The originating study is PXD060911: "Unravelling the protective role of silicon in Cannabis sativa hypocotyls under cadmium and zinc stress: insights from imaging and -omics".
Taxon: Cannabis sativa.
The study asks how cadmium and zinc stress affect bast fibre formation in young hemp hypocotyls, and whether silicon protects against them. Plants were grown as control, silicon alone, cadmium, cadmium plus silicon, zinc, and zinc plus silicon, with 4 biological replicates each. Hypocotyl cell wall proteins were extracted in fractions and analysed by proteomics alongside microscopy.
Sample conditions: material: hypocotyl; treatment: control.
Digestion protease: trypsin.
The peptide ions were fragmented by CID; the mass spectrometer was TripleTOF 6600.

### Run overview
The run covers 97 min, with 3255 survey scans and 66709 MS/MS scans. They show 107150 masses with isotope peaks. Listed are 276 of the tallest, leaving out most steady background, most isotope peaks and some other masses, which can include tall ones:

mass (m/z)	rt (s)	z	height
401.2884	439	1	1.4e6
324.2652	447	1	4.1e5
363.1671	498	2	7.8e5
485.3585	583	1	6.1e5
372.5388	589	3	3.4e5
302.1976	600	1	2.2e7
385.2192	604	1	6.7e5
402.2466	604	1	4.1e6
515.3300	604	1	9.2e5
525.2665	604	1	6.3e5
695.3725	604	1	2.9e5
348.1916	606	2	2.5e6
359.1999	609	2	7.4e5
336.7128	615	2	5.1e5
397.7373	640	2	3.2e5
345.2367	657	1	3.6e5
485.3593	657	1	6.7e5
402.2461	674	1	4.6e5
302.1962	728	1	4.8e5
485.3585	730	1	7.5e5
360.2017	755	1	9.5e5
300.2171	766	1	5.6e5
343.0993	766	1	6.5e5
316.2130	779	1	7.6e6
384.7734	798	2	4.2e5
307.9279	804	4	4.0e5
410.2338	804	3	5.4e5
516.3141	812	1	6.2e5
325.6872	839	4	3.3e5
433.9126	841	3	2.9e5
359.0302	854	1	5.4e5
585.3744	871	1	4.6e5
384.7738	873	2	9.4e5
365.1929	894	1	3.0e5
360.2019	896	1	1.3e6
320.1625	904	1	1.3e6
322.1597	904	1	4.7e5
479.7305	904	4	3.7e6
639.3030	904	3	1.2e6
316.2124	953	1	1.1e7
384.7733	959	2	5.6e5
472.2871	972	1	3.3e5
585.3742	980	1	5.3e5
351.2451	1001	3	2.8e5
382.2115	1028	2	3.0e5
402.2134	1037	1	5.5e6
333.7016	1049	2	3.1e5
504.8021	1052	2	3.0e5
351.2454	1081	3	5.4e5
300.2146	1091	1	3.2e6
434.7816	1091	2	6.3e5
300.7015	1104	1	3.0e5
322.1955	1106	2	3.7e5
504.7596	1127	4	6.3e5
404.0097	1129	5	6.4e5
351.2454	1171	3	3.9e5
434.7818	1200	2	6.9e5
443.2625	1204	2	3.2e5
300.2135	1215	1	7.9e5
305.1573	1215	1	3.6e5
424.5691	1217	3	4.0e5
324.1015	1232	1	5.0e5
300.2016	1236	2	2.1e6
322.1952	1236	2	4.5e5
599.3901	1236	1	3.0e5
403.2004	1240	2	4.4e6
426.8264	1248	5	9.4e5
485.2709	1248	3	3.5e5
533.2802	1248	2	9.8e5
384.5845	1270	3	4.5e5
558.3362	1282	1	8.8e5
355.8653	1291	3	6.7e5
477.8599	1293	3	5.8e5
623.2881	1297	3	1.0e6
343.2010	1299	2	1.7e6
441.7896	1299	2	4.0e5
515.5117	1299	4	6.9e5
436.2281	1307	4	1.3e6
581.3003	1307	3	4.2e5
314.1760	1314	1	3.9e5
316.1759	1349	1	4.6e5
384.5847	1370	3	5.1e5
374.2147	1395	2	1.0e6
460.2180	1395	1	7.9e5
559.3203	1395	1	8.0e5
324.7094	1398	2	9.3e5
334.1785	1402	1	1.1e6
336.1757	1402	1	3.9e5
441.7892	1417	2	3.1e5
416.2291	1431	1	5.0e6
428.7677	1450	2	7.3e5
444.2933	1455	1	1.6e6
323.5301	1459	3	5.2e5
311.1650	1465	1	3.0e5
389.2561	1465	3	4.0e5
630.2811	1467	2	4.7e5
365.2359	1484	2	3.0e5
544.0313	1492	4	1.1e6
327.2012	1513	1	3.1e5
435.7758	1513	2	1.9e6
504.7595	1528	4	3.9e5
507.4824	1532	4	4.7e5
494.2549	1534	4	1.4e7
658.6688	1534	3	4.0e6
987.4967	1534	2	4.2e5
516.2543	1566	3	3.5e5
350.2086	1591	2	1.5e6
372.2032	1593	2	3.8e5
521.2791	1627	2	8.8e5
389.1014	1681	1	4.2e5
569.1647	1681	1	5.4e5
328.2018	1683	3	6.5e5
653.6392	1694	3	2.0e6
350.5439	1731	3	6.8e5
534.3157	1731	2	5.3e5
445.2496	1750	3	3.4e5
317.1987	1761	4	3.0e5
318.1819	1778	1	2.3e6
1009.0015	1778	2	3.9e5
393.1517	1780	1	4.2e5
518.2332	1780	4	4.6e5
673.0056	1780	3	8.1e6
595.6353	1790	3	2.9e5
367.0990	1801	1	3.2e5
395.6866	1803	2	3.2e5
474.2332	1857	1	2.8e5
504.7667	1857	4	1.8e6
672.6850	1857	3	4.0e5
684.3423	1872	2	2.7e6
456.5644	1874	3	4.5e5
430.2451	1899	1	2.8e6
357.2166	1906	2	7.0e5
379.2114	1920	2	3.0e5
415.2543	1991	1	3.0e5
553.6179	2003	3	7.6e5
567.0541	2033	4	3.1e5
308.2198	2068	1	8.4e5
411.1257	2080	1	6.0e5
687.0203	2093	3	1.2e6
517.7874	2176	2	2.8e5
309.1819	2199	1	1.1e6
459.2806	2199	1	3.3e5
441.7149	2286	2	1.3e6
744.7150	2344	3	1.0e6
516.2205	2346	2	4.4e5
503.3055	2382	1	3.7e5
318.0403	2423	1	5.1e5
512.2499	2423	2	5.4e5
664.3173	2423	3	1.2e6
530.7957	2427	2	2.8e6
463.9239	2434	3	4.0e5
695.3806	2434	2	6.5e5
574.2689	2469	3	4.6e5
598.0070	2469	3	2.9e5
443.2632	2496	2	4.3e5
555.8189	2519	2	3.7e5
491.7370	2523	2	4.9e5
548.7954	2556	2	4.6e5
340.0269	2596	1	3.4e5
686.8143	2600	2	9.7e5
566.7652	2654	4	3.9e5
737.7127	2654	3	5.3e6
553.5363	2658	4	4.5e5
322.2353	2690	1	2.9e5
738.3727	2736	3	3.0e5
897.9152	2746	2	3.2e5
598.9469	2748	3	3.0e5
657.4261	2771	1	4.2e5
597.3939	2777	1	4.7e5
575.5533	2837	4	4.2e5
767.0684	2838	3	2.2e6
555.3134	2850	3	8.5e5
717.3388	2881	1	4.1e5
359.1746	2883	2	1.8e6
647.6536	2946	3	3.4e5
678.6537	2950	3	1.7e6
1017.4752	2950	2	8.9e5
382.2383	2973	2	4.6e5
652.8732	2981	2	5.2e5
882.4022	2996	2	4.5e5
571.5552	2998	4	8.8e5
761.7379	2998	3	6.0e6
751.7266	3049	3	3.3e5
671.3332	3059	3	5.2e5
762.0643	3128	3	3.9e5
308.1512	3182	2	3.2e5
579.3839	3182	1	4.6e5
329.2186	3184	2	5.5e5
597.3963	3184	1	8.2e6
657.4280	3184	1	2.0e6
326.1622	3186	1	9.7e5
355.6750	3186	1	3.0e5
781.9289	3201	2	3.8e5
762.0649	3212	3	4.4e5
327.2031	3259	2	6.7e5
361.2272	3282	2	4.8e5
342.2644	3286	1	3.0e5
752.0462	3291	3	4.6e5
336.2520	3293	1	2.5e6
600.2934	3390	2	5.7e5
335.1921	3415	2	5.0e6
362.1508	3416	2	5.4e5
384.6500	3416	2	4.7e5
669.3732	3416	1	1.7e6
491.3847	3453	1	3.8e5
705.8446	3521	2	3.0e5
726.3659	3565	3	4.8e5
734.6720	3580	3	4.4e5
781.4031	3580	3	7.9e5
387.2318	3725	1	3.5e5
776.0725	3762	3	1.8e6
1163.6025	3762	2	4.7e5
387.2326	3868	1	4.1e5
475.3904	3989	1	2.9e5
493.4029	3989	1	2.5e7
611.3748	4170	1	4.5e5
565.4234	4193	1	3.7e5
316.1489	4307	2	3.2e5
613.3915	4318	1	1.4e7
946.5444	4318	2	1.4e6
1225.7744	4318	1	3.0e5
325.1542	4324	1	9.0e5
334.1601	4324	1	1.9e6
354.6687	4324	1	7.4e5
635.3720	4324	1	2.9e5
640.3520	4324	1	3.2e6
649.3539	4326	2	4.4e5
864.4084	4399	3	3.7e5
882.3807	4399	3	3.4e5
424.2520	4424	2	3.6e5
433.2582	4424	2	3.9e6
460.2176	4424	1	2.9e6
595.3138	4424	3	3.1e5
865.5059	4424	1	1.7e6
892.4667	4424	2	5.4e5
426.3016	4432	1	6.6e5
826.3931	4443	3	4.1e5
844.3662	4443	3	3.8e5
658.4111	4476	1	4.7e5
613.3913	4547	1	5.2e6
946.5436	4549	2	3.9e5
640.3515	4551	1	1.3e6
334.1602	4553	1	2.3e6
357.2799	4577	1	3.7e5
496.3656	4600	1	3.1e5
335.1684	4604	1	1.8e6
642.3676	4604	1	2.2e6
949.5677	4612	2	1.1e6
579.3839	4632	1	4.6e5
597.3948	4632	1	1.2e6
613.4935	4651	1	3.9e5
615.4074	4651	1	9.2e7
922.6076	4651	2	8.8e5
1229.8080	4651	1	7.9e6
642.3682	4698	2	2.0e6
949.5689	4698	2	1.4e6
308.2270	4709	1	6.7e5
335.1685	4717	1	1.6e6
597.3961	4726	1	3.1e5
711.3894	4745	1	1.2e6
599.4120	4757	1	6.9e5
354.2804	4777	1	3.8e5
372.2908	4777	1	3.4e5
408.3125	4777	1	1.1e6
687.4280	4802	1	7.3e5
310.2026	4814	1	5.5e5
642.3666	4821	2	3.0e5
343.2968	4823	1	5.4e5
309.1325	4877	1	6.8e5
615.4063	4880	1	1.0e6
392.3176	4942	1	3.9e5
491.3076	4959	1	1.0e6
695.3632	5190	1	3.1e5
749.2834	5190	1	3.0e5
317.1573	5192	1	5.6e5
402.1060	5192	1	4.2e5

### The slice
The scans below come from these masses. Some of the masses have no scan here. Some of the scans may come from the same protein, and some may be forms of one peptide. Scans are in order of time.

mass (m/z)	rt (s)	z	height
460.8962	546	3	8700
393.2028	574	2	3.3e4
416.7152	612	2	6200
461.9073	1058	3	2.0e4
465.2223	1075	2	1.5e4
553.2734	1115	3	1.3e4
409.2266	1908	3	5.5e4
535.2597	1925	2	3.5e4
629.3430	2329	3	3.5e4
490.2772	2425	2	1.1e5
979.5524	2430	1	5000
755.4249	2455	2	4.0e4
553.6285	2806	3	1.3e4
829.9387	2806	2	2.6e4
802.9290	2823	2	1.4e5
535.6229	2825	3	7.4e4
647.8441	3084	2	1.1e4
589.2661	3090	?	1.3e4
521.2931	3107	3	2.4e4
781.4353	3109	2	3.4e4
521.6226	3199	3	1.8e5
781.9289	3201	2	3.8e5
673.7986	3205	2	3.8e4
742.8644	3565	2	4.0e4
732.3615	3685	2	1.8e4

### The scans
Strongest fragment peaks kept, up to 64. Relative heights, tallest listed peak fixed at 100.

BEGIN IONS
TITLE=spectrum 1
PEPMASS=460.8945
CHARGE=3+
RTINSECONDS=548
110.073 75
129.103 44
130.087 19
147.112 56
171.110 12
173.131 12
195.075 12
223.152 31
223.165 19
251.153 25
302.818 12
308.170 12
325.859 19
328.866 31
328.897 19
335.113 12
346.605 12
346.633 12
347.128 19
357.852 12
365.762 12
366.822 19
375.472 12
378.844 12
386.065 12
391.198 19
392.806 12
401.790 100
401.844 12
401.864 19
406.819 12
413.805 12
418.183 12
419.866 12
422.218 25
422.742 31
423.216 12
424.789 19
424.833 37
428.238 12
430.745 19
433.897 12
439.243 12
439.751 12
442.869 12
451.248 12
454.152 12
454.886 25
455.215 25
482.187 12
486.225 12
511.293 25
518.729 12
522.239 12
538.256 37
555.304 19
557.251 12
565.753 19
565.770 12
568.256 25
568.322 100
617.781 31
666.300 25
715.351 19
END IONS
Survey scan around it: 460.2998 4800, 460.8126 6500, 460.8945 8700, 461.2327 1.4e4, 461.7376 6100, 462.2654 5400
Putative peptide: HITGEQM(ox)GGHAVK
Confidence in the match: 95%
Annotated peaks: y1 147.112; y5 511.293; y6 568.322; y7 715.351; y8^2+ 422.218; y11^2+ 565.770; b2 251.153; b5 538.256; b11^2+ 568.256; b12^2+ 617.781; y1-H2O 129.103; y1-NH3 130.087; y11-NH3^2+ 557.251; a2 223.152; p-H2O^3+ 454.886; p-NH3^3+ 455.215; internal HAV 308.170; Imm-H 110.073

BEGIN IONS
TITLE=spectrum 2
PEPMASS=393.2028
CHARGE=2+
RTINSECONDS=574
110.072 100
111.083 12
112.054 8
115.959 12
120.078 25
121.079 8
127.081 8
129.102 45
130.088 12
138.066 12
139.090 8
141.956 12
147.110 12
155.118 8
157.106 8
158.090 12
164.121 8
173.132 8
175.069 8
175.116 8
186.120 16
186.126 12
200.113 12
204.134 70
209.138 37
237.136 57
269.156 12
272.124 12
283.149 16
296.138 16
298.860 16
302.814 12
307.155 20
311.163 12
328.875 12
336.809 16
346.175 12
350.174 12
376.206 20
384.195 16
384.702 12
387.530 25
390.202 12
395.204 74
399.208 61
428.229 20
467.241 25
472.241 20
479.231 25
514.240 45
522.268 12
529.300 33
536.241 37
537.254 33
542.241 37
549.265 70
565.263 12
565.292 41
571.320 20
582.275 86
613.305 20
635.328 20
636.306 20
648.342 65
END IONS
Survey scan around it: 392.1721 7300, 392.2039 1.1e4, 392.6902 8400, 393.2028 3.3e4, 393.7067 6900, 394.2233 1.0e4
Putative peptide: HVMVDGK
Confidence in the match: 95%
Annotated peaks: y1 147.110; y2 204.134; y5 549.265; y6 648.342; b2 237.136; b4 467.241; b5 582.275; y1-H2O 129.102; y1-NH3 130.088; a2 209.138; p-H2O^2+ 384.195; internal VDG 272.124; Imm-H 110.072

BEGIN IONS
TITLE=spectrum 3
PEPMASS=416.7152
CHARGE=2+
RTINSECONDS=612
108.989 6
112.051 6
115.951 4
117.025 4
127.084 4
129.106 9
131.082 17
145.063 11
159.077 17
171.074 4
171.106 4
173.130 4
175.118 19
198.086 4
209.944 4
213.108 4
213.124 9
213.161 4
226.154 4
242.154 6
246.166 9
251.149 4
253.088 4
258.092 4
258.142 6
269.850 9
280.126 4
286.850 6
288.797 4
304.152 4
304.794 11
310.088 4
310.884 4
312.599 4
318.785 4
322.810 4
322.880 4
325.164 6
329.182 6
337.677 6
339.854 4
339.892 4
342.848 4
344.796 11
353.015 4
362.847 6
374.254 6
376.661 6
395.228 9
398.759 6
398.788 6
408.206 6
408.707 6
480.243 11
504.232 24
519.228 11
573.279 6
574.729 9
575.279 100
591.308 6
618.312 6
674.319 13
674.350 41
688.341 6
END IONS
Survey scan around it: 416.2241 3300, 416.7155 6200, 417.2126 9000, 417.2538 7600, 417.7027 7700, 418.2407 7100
Putative peptide: SAVAEEAR
Confidence in the match: 80%
Competing matches: something unlisted, 20%
Annotated peaks: y1 175.118; y4 504.232; y5 575.279; y6 674.350; y6^2+ 337.677; b2 159.077; b3 258.142; b4 329.182; a2 131.082; p-NH3^2+ 408.206; p-NH3^2+ isotope 408.707

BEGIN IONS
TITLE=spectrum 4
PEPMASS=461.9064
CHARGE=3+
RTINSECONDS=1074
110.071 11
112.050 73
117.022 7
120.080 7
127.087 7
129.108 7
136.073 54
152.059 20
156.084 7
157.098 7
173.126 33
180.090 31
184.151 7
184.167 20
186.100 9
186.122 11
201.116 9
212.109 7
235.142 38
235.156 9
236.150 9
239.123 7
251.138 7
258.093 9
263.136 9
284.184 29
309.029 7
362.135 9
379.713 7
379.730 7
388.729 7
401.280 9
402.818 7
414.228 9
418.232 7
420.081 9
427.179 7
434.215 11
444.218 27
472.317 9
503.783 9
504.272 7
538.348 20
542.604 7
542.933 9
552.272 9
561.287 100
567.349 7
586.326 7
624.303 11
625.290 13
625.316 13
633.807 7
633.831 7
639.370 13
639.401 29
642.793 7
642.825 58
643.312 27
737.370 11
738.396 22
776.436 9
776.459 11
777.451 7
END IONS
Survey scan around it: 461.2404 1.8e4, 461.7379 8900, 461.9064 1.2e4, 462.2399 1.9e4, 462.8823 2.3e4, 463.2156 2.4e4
Putative peptide: VYDTEHTHILR
Confidence in the match: 99%
Annotated peaks: y3 401.280; y4 538.348; y5 639.401; y6 776.459; y6^2+ 388.729; y8^2+ 503.783; y9^2+ 561.287; y10^2+ 642.825; b2 263.136; y6-H2O^2+ 379.730; y10-H2O^2+ 633.807; a2 235.142; Imm-H 110.071; Imm-Y 136.073

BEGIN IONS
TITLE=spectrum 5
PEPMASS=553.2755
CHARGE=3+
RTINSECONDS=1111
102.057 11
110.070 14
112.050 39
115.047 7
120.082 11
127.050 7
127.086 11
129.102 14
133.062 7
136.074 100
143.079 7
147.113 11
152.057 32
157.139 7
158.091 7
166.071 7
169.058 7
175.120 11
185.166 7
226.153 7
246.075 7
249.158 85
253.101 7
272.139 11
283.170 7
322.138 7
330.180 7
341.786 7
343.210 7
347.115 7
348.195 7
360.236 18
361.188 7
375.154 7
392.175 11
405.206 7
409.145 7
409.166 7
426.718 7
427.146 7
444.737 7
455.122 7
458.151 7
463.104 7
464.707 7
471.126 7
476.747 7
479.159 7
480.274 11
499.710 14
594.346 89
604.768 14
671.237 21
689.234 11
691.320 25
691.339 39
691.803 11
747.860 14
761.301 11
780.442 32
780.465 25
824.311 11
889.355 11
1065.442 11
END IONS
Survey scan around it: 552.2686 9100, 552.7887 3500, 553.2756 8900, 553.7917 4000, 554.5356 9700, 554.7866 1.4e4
Putative peptide: YIDSDHFSVPHGKR
Confidence in the match: 90%
Annotated peaks: y1 175.120; y3 360.236; y5 594.346; y7 780.442; y12^2+ 691.339; b3 392.175; y1-NH3 158.091; y3-NH3 343.210; y4-NH3 480.274; a2 249.158; Imm-H 110.070; Imm-F 120.082; Imm-Y 136.074

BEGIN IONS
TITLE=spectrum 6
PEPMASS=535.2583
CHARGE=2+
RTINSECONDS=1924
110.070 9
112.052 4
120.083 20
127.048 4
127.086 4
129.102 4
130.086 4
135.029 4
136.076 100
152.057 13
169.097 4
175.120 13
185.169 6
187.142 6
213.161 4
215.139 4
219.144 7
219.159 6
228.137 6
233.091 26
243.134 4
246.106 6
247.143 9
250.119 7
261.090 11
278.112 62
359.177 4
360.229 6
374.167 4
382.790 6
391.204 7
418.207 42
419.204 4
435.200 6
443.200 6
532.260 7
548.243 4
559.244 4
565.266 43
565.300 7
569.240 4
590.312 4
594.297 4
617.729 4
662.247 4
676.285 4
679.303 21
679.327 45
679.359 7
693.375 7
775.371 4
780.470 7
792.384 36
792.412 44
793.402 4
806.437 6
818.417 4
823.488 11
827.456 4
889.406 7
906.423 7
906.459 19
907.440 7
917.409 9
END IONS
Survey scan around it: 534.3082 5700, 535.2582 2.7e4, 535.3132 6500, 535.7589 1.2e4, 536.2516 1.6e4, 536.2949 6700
Putative peptide: YNLNFGGER
Confidence in the match: 98%
Annotated peaks: y1 175.120; y4 418.207; y5 565.266; y6 679.327; y7 792.412; y8 906.459; b2 278.112; b3 391.204; y5-NH3 548.243; y7-NH3 775.371; y8-NH3 889.406; b2-NH3 261.090; b3-NH3 374.167; a2 250.119; internal NL 228.137; Imm-F 120.083; Imm-Y 136.076

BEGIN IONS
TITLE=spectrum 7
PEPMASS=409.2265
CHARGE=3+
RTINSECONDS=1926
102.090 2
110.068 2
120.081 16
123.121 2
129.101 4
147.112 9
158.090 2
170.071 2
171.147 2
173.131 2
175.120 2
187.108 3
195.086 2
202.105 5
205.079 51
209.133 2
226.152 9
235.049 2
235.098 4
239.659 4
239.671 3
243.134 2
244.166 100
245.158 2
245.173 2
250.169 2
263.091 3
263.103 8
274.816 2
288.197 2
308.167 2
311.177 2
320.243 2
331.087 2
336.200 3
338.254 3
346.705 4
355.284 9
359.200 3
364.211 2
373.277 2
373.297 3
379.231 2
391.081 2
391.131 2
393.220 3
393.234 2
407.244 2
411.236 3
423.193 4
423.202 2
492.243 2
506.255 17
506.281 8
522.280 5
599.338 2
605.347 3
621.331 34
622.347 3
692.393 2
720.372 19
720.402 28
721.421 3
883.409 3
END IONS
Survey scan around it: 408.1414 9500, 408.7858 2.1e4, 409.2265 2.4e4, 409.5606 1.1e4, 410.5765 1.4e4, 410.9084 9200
Putative peptide: VVHGIDVFDPK
Confidence in the match: 99%
Annotated peaks: y1 147.112; y2 244.166; y3 359.200; y4 506.255; b3 336.200; b4 393.220; b6 621.331; b6^2+ 311.177; b7 720.402; y1-H2O 129.101; y2-H2O 226.152; a2 171.147; internal HG 195.086; internal FD 263.103; Imm-F 120.081

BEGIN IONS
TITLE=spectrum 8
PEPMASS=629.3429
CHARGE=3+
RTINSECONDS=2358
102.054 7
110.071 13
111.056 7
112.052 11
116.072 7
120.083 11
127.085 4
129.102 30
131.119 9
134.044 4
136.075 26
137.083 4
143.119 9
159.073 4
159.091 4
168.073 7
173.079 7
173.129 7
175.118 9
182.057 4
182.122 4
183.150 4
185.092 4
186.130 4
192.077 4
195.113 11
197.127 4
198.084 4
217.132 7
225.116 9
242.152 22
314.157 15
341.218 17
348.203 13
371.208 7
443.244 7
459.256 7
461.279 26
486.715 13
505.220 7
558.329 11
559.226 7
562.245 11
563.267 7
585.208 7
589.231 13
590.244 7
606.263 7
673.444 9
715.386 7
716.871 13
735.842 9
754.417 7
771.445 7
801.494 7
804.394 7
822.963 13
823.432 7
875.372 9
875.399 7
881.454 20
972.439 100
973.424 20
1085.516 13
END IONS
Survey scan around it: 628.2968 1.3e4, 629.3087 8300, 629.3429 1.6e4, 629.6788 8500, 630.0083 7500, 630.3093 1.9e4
Putative peptide: IQVIPLHLPPGDTSNER
Confidence in the match: 85%
Competing matches: something unlisted, 15%
Annotated peaks: y1 175.118; y8 875.372; y9 972.439; y9^2+ 486.715; y10 1085.516; y13^2+ 716.871; b2 242.152; b3 341.218; b7 801.494; internal PLH 348.203; Imm-E 102.054; Imm-H 110.071

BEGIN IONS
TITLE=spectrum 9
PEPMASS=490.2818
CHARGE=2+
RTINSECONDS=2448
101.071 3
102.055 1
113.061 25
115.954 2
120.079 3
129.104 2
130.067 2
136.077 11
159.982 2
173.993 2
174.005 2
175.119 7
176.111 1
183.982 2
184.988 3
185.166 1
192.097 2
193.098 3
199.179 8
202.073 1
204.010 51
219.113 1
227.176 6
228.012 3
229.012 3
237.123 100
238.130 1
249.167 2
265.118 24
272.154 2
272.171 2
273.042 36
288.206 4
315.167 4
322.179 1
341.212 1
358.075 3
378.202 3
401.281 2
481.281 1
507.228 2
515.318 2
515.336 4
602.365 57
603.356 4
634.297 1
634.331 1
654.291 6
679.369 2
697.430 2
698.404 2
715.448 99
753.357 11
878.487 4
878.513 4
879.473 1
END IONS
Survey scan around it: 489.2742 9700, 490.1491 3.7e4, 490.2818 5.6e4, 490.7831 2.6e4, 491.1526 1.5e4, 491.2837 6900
Putative peptide: TYLSNLIR
Confidence in the match: 99%
Annotated peaks: y1 175.119; y2 288.206; y3 401.281; y4 515.336; y5 602.365; y6 715.448; y7 878.513; b2 265.118; b3 378.202; y6-H2O 697.430; a2 237.123; p-H2O^2+ 481.281; internal LI-CO 199.179; internal LI 227.176; internal LSN 315.167; Imm-Y 136.077

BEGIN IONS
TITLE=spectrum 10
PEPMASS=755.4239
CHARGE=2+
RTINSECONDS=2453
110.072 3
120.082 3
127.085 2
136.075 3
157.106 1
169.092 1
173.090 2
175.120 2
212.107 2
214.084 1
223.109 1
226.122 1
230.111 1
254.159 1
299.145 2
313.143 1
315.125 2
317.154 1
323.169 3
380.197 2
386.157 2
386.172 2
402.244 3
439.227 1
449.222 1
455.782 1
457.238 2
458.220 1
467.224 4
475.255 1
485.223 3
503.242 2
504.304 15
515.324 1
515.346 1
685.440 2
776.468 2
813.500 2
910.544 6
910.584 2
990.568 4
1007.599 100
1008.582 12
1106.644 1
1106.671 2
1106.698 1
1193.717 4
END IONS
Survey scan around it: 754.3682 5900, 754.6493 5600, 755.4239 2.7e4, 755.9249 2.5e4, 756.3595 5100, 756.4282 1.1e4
Putative peptide: ATGSSVPPQGLLGLGR
Confidence in the match: 99%
Annotated peaks: y1 175.120; y4 402.244; y5 515.324; y7 685.440; y8 813.500; y9 910.544; y9^2+ 455.782; y10 1007.599; y10^2+ 504.304; y11 1106.671; y12 1193.717; b2 173.090; b3 230.111; b6 503.242; y10-NH3 990.568; b3-H2O 212.107; b5-H2O 386.172; internal PPQ 323.169

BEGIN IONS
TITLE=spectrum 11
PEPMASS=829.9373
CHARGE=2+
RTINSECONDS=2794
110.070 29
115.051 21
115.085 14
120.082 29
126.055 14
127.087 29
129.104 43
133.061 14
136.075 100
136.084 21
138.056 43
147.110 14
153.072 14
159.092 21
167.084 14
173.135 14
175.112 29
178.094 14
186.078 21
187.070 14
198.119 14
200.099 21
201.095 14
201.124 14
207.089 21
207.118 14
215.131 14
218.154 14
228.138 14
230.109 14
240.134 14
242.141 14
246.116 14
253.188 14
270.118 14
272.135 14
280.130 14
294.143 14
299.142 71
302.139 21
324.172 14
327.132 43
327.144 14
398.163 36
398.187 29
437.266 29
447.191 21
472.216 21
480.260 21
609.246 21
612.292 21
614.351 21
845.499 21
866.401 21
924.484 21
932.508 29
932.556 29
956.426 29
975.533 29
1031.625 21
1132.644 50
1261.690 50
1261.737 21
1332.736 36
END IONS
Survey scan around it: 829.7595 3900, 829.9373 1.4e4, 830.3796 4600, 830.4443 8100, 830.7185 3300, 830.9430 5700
Putative peptide: YYAETVSTLNSVLAK
Confidence in the match: 99%
Annotated peaks: y2 218.154; y8 845.499; y9 932.556; y10 1031.625; y11 1132.644; y12 1261.690; y13 1332.736; b2 327.132; y2-NH3 201.124; y6-NH3 614.351; a2 299.142; Imm-Y 136.075

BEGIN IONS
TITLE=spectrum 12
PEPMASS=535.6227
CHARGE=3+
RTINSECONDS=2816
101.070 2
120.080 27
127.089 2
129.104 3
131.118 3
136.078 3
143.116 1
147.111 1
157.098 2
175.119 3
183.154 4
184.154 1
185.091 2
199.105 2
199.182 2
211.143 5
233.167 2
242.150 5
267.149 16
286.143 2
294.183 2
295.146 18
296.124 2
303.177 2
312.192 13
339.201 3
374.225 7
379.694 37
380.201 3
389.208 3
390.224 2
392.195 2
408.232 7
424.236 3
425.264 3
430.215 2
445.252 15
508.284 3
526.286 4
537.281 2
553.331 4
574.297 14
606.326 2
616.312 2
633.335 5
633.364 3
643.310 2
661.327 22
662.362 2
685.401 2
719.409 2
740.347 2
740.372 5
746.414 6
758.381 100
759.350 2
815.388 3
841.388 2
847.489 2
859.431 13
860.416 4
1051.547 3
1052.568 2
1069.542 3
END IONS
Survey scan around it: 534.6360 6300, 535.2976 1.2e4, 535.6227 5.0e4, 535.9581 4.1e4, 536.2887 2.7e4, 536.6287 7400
Putative peptide: FFLQPLTPSEAAQR
Confidence in the match: 99%
Annotated peaks: y1 175.119; y2 303.177; y4 445.252; y5 574.297; y6 661.327; y7 758.381; y7^2+ 379.694; y8 859.431; y8^2+ 430.215; b2 295.146; b3 408.232; b5 633.335; b6 746.414; y6-H2O 643.310; y7-H2O 740.372; y10-H2O 1051.547; y10-H2O^2+ 526.286; b3-H2O 390.224; b5-NH3 616.312; a2 267.149; internal PS-CO 157.098; internal PS 185.091; internal PL 211.143; internal LQ 242.150; internal TPS 286.143; internal PLT-H2O 294.183; internal PLT 312.192; internal LQP 339.201; Imm-Q 101.070; Imm-F 120.080

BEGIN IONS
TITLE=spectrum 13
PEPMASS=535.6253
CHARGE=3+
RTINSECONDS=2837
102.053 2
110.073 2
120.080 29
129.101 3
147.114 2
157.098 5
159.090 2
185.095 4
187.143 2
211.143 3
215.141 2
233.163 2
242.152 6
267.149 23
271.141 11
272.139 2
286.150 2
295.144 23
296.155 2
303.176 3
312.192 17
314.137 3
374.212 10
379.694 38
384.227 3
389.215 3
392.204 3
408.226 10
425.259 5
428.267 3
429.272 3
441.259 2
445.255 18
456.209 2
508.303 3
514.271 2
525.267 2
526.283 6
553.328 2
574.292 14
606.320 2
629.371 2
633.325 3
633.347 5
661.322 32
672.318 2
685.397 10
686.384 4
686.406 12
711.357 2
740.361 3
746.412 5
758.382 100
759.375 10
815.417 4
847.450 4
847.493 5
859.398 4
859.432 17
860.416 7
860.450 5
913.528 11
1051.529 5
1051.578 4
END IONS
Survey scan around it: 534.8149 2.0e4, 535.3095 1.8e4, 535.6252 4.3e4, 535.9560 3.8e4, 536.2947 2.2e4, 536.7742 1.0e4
Same precursor as scan 12 and at about the same time. Recurring here: that scan's b6, y2, y4, y5, y6, y7, y7^2+ and y8.
Putative peptide: FFLQPLTPSEAAQR
Confidence in the match: 99%
Annotated peaks: y2 303.176; y3 374.212; y4 445.255; y5 574.292; y6 661.322; y7 758.382; y7^2+ 379.694; y8 859.432; b2 295.144; b3 408.226; b5 633.347; b6 746.412; y2-NH3 286.150; y7-H2O 740.361; y10-H2O^2+ 526.283; a2 267.149; internal LT-CO 187.143; internal PL 211.143; internal LT 215.141; internal AAQ 271.141; internal PLT 312.192; internal PSE 314.137; internal FLQ 389.215; internal PSEAA 456.209; Imm-F 120.080

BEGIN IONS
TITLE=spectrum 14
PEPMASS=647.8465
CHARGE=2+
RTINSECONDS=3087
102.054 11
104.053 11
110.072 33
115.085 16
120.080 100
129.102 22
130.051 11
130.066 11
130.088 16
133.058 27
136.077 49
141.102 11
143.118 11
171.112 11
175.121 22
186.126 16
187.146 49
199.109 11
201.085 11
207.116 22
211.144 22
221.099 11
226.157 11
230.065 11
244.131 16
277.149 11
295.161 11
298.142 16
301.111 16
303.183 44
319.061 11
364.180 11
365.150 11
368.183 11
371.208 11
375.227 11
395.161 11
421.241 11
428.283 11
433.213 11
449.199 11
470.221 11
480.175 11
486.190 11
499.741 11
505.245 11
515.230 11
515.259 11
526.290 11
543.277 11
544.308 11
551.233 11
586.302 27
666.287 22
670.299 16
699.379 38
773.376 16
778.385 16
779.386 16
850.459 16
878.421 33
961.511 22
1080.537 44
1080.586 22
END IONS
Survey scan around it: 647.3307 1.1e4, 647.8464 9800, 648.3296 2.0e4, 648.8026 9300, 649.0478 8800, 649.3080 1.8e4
Putative peptide: TIFSFIAPDQR
Confidence in the match: 98%
Annotated peaks: y1 175.121; y2 303.183; y4 515.259; y5 586.302; y6 699.379; y9 1080.537; a2 187.146; Imm-F 120.080

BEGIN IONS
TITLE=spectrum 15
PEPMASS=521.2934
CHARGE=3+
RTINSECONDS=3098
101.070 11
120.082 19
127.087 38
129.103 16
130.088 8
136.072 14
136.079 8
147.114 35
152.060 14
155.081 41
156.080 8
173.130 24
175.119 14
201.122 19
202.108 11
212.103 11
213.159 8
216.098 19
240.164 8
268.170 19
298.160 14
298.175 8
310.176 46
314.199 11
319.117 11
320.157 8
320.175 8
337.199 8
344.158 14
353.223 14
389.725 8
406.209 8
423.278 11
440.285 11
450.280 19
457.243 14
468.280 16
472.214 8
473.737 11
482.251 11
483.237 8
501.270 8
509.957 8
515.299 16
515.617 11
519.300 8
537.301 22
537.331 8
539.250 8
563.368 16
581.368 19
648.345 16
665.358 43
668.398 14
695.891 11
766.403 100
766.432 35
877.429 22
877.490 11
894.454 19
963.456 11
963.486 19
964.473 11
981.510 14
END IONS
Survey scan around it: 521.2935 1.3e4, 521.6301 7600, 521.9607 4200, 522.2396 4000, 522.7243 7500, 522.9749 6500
Putative peptide: GPLSLLSQTQNLYK
Confidence in the match: 99%
Annotated peaks: y1 147.114; y2 310.176; y4 537.301; y5 665.358; y6 766.403; y7 894.454; y8 981.510; b2 155.081; b3 268.170; b5 468.280; b6 581.368; b7 668.398; y1-H2O 129.103; y1-NH3 130.088; y5-NH3 648.345; y7-NH3 877.429; y8-H2O 963.486; y8-NH3 964.473; y8-H2O^2+ 482.251; y12-NH3^2+ 695.891; b5-H2O 450.280; a2 127.087; a5 440.285; p-NH3^3+ 515.617; internal LS 201.122; internal SQ 216.098; internal PLS 298.175; internal TQN 344.158; internal TQNL 457.243; internal QTQN 472.214; Imm-Q 101.070; Imm-Y 136.079

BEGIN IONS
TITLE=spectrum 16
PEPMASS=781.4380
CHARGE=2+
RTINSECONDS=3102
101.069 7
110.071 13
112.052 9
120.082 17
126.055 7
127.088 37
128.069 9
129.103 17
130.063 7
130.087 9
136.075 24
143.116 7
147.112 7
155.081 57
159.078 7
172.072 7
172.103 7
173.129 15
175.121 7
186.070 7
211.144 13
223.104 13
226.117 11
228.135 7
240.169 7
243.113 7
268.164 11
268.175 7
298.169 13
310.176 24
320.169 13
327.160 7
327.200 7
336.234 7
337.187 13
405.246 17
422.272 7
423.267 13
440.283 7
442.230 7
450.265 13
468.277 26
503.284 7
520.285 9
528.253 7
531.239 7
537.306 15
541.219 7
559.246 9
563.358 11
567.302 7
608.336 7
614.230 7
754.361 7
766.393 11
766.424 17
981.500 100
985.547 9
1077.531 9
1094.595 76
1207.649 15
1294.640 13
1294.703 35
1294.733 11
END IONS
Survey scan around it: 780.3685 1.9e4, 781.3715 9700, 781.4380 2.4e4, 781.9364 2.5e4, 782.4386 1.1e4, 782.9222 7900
Same neutral mass as scan 15, in a different charge state and at about the same time. The peaks in common include scan 15's b2, b3, b5, y1, y2, y4 and y8.
Putative peptide: GPLSLLSQTQNLYK
Confidence in the match: 99%
Annotated peaks: y1 147.112; y2 310.176; y3 423.267; y4 537.306; y6 766.424; y8 981.500; y9 1094.595; y10 1207.649; y11 1294.703; b2 155.081; b3 268.164; b5 468.277; y1-H2O 129.103; y1-NH3 130.087; y4-NH3 520.285; b4-H2O 337.187; b5-H2O 450.265; b6-H2O 563.358; a2 127.088; a3 240.169; a5 440.283; internal PL 211.144; internal NL 228.135; Imm-Y 136.075

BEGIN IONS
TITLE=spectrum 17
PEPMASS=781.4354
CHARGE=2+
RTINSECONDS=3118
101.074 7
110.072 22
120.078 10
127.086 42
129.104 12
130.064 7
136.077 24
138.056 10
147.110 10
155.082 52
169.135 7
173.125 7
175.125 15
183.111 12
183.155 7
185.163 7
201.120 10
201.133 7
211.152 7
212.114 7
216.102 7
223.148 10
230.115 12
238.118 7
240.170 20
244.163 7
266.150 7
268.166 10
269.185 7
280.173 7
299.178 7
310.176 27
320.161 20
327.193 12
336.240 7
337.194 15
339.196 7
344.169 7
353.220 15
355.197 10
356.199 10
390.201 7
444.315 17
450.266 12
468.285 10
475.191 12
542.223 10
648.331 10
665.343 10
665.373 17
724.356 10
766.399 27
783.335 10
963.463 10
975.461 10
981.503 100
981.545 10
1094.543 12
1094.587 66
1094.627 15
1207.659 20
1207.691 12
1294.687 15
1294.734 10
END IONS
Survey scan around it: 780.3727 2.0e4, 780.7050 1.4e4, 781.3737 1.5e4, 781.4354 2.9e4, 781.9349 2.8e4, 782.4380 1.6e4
Same neutral mass as scan 15, at another charge and at about the same time. Shared peaks include that scan's b2, b3, b5, y2, y5, y6 and y8.
Putative peptide: GPLSLLSQTQNLYK
Confidence in the match: 99%
Annotated peaks: y2 310.176; y5 665.373; y6 766.399; y8 981.503; y9 1094.587; y10 1207.659; y11 1294.687; b2 155.082; b3 268.166; b4 355.197; b5 468.285; y5-NH3 648.331; b5-H2O 450.266; a2 127.086; a3 240.170; internal QT 230.115; Imm-Y 136.077

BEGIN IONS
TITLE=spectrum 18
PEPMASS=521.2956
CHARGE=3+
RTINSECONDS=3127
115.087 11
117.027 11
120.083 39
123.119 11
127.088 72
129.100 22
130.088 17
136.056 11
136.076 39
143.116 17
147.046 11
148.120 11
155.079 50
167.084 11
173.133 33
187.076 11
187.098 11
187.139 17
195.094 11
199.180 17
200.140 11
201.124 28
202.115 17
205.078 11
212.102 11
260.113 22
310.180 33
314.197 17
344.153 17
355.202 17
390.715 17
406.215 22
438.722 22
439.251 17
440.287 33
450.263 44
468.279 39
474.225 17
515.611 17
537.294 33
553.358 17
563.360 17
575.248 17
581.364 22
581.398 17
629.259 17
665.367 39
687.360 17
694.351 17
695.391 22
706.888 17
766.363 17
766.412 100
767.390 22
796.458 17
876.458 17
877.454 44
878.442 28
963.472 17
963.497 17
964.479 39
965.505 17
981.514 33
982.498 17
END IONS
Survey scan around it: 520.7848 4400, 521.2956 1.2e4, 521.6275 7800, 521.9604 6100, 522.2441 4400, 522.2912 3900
The same neutral mass as scan 16, at another charge and at about the same time. Recurring here: scan 16's b2, b5, y2, y4, y6 and y8.
Putative peptide: GPLSLLSQTQNLYK
Confidence in the match: 99%
Annotated peaks: y2 310.180; y4 537.294; y5 665.367; y6 766.412; y8 981.514; b2 155.079; b4 355.202; b5 468.279; b6 581.364; b8 796.458; y1-NH3 130.088; y7-H2O 876.458; y7-NH3 877.454; y8-H2O 963.497; y8-NH3 964.479; y12-H2O^2+ 695.391; b5-H2O 450.263; b6-H2O 563.360; a2 127.088; a5 440.287; p-NH3^3+ 515.611; internal LS 201.124; Imm-Y 136.076

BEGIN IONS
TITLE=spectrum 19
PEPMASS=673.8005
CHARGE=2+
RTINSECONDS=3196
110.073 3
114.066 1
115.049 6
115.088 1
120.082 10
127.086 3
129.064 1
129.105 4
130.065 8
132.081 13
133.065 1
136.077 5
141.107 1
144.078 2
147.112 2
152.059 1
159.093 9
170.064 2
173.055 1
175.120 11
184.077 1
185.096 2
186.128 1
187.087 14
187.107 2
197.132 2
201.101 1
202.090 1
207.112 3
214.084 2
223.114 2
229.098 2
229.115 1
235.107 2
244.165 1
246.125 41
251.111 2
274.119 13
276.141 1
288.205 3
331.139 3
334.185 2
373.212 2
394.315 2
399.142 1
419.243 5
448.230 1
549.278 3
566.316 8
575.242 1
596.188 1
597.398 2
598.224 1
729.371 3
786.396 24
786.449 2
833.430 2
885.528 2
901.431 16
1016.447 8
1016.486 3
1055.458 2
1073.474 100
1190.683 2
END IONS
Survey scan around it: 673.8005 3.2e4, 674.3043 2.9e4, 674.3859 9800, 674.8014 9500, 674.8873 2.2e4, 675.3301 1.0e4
Putative peptide: SWGDDGYFMIR
Confidence in the match: 99%
Annotated peaks: y1 175.120; y2 288.205; y3 419.243; y4 566.316; y5 729.371; y6 786.396; y7 901.431; y8 1016.447; y9 1073.474; b2 274.119; b3 331.139; y4-NH3 549.278; y9-H2O 1055.458; a2 246.125; internal GD 173.055; Imm-F 120.082; Imm-Y 136.077; Imm-W 159.093

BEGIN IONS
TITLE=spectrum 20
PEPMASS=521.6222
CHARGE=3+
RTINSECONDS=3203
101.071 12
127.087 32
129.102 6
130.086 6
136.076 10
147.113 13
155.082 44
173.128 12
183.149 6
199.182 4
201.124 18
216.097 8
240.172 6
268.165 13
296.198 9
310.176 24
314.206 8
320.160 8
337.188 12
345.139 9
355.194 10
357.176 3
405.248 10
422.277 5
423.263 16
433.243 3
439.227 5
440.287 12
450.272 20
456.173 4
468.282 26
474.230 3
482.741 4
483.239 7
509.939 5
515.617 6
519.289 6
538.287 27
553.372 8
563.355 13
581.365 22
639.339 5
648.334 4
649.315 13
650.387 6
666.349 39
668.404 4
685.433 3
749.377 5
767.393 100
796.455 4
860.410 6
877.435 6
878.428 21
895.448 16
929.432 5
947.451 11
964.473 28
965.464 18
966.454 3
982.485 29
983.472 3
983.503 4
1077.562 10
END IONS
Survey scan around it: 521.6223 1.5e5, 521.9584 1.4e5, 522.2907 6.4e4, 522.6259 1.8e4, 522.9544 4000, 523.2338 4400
Putative peptide: GPLSLLSQTQDLYK
Confidence in the match: 99%
Annotated peaks: y1 147.113; y2 310.176; y3 423.263; y4 538.287; y5 666.349; y6 767.393; y7 895.448; y8 982.485; b2 155.082; b3 268.165; b4 355.194; b5 468.282; b6 581.365; b7 668.404; b8 796.455; y1-H2O 129.102; y1-NH3 130.086; y3-H2O 405.248; y5-NH3 649.315; y6-H2O 749.377; y7-H2O 877.435; y7-NH3 878.428; y7-H2O^2+ 439.227; y8-H2O 964.473; y8-NH3 965.464; y8-H2O^2+ 482.741; y9-H2O 1077.562; y11-H2O^2+ 639.339; b4-H2O 337.188; b5-H2O 450.272; b6-H2O 563.355; b7-H2O 650.387; a2 127.087; a3 240.172; a5 440.287; a6 553.372; p-H2O^3+ 515.617; internal LS-CO 173.128; internal LS 201.124; internal SQ 216.097; internal LSL-H2O 296.198; internal LSL 314.206; internal TQD 345.139; internal QDL 357.176; Imm-Q 101.071; Imm-Y 136.076

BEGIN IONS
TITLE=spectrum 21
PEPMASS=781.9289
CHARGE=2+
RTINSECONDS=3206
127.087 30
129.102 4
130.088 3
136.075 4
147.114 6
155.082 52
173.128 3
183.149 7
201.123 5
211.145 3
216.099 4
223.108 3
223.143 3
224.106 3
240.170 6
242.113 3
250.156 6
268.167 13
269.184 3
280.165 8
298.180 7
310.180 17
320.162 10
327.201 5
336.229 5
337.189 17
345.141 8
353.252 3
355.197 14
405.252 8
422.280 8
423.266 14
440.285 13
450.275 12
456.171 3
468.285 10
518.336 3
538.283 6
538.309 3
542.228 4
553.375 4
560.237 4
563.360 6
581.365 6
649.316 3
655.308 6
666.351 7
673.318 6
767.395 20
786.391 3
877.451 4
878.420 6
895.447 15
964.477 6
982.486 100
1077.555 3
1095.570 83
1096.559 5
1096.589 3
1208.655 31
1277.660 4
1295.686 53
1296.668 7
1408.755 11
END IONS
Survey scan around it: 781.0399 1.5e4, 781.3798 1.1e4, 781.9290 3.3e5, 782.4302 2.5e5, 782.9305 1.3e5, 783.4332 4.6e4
The same neutral mass as scan 20, at another charge and at about the same time. Shared peaks include scan 20's y1, y2, y3, y4, y5, y6, y7 and y8.
Putative peptide: GPLSLLSQTQDLYK
Confidence in the match: 99%
Annotated peaks: y1 147.114; y2 310.180; y3 423.266; y4 538.283; y5 666.351; y6 767.395; y7 895.447; y8 982.486; y9 1095.570; y10 1208.655; y11 1295.686; y12 1408.755; b2 155.082; b3 268.167; b4 355.197; b5 468.285; b6 581.365; y1-H2O 129.102; y1-NH3 130.088; y3-H2O 405.252; y5-NH3 649.316; y7-H2O 877.451; y7-NH3 878.420; y8-H2O 964.477; y9-H2O 1077.555; y11-H2O 1277.660; b3-H2O 250.156; b4-H2O 337.189; b5-H2O 450.275; b6-H2O 563.360; a2 127.087; a3 240.170; a4 327.201; a5 440.285; a6 553.375; internal LS-CO 173.128; internal PL-CO 183.149; internal LS 201.123; internal PL 211.145; internal SQ 216.099; internal TQD 345.141; Imm-Y 136.075

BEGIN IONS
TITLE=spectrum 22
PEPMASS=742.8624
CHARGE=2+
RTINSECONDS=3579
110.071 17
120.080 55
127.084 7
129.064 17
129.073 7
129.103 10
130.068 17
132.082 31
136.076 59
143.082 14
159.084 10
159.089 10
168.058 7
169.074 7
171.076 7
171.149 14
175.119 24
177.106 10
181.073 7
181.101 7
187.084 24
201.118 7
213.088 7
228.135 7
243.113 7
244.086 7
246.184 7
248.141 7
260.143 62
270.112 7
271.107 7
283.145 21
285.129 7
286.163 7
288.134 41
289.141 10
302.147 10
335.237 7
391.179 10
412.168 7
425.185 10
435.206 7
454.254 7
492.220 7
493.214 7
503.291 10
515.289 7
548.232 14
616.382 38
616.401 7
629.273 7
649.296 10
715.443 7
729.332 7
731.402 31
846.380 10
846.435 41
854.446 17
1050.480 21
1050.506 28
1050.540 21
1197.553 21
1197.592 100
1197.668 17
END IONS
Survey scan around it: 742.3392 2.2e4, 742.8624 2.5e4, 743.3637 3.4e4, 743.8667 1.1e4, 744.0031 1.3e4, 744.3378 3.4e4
Putative peptide: TWFGFDDIQSIR
Confidence in the match: 99%
Annotated peaks: y1 175.119; y4 503.291; y5 616.382; y6 731.402; y7 846.435; y9 1050.506; y10 1197.592; b2 288.134; b3 435.206; b4 492.220; a2 260.143; internal WFG 391.179; Imm-F 120.080; Imm-W 159.089

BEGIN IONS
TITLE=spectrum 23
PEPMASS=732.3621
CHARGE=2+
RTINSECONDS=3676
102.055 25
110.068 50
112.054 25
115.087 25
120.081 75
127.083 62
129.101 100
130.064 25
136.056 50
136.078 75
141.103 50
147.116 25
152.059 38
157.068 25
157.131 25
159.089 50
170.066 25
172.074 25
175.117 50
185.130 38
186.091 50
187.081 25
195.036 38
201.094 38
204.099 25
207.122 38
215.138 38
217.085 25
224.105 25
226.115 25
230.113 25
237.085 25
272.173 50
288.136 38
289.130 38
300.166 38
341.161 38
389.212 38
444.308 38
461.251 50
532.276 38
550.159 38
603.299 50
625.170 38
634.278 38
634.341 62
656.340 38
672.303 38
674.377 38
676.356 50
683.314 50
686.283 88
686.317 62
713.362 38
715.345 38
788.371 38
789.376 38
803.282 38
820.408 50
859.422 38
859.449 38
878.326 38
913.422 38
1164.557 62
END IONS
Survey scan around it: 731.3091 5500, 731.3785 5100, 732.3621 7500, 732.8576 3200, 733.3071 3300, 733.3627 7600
Putative peptide: IWTENWPGWFK
Confidence in the match: 90%
Annotated peaks: y5 634.341; y6 820.408; y9 1164.557; b2 300.166; y1-H2O 129.101; a2 272.173; Imm-E 102.055; Imm-F 120.081; Imm-W 159.089

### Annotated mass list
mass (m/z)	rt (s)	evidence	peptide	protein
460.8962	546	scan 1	HITGEQM(ox)GGHAVK	Peptidase C1A papain C-terminal domain-containing protein (A0A7J6H6H6)
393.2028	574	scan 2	HVMVDGK	glucan endo-1,3-beta-D-glucosidase (A0A803PWV8)
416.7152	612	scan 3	SAVAEEAR (uncertain)	GH18 domain-containing protein (A0A7J6DNF8), if the peptide is right
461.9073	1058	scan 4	VYDTEHTHILR	Sucrose synthase (A0A7J6GJ42)
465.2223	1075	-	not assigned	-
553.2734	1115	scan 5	YIDSDHFSVPHGKR	DUF642 domain-containing protein (A0AB40EC82)
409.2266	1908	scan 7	VVHGIDVFDPK	Sucrose synthase (A0A7J6GJ42)
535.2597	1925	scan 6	YNLNFGGER	glucan endo-1,3-beta-D-glucosidase (A0AB40EB13)
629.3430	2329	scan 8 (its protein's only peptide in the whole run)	IQVIPLHLPPGDTSNER	K Homology domain-containing protein (A0A803NG34) (rests on one peptide)
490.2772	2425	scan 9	TYLSNLIR	glucan endo-1,3-beta-D-glucosidase (A0AB40EB13)
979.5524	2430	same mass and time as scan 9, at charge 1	TYLSNLIR	glucan endo-1,3-beta-D-glucosidase (A0AB40EB13)
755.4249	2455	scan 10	ATGSSVPPQGLLGLGR	Peptidase A1 domain-containing protein (A0A803NSL1)
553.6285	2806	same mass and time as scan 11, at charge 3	YYAETVSTLNSVLAK	16 kDa subunit of oxygen evolving system of photosystem II (A0A7J6GAL5)
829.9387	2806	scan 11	YYAETVSTLNSVLAK	16 kDa subunit of oxygen evolving system of photosystem II (A0A7J6GAL5)
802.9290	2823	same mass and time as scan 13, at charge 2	FFLQPLTPSEAAQR	16 kDa subunit of oxygen evolving system of photosystem II (A0A7J6GAL5)
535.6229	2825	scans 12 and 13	FFLQPLTPSEAAQR	16 kDa subunit of oxygen evolving system of photosystem II (A0A7J6GAL5)
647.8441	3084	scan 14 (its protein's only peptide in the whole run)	TIFSFIAPDQR	Uncharacterized protein (A0A7J6ERD5) (rests on one peptide)
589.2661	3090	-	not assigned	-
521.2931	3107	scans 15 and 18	GPLSLLSQTQNLYK	a variant or close relative of Peptidase A1 domain-containing protein (A0A803NSL1)
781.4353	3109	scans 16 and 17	GPLSLLSQTQNLYK	a variant or close relative of Peptidase A1 domain-containing protein (A0A803NSL1)
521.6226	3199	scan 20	GPLSLLSQTQDLYK	Peptidase A1 domain-containing protein (A0A803NSL1)
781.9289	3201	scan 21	GPLSLLSQTQDLYK	Peptidase A1 domain-containing protein (A0A803NSL1)
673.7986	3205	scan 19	SWGDDGYFMIR	Peptidase C1A papain C-terminal domain-containing protein (A0A7J6H6H6)
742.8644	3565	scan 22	TWFGFDDIQSIR	GH18 domain-containing protein (A0A7J6DNF8)
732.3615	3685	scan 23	IWTENWPGWFK	beta-galactosidase (A0A7J6DR47)

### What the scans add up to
- Scans 1 and 19: 2 peptides of Peptidase C1A papain C-terminal domain-containing protein (F8388_016120, A0A7J6H6H6). These scans cover residues 285-297 and 320-330 of its 367 residues.
- Scans 4 and 7: 2 peptides of Sucrose synthase (F8388_002413, A0A7J6GJ42). These scans cover residues 354-364 and 508-518 of its 806 residues.
- Scans 6 and 9: 2 peptides of glucan endo-1,3-beta-D-glucosidase (LOC115723486, A0AB40EB13). These scans cover residues 282-289 and 335-343 of its 361 residues.
- Scans 10, 15, 16, 17, 18, 20 and 21: 3 peptides of Peptidase A1 domain-containing protein (LOC115705455, A0A803NSL1) or of its close relatives.
- Scans 11, 12 and 13: 2 peptides of 16 kDa subunit of oxygen evolving system of photosystem II (G4B88_010553, A0A7J6GAL5). These scans cover residues 929-942 and 1024-1038 of its 1040 residues.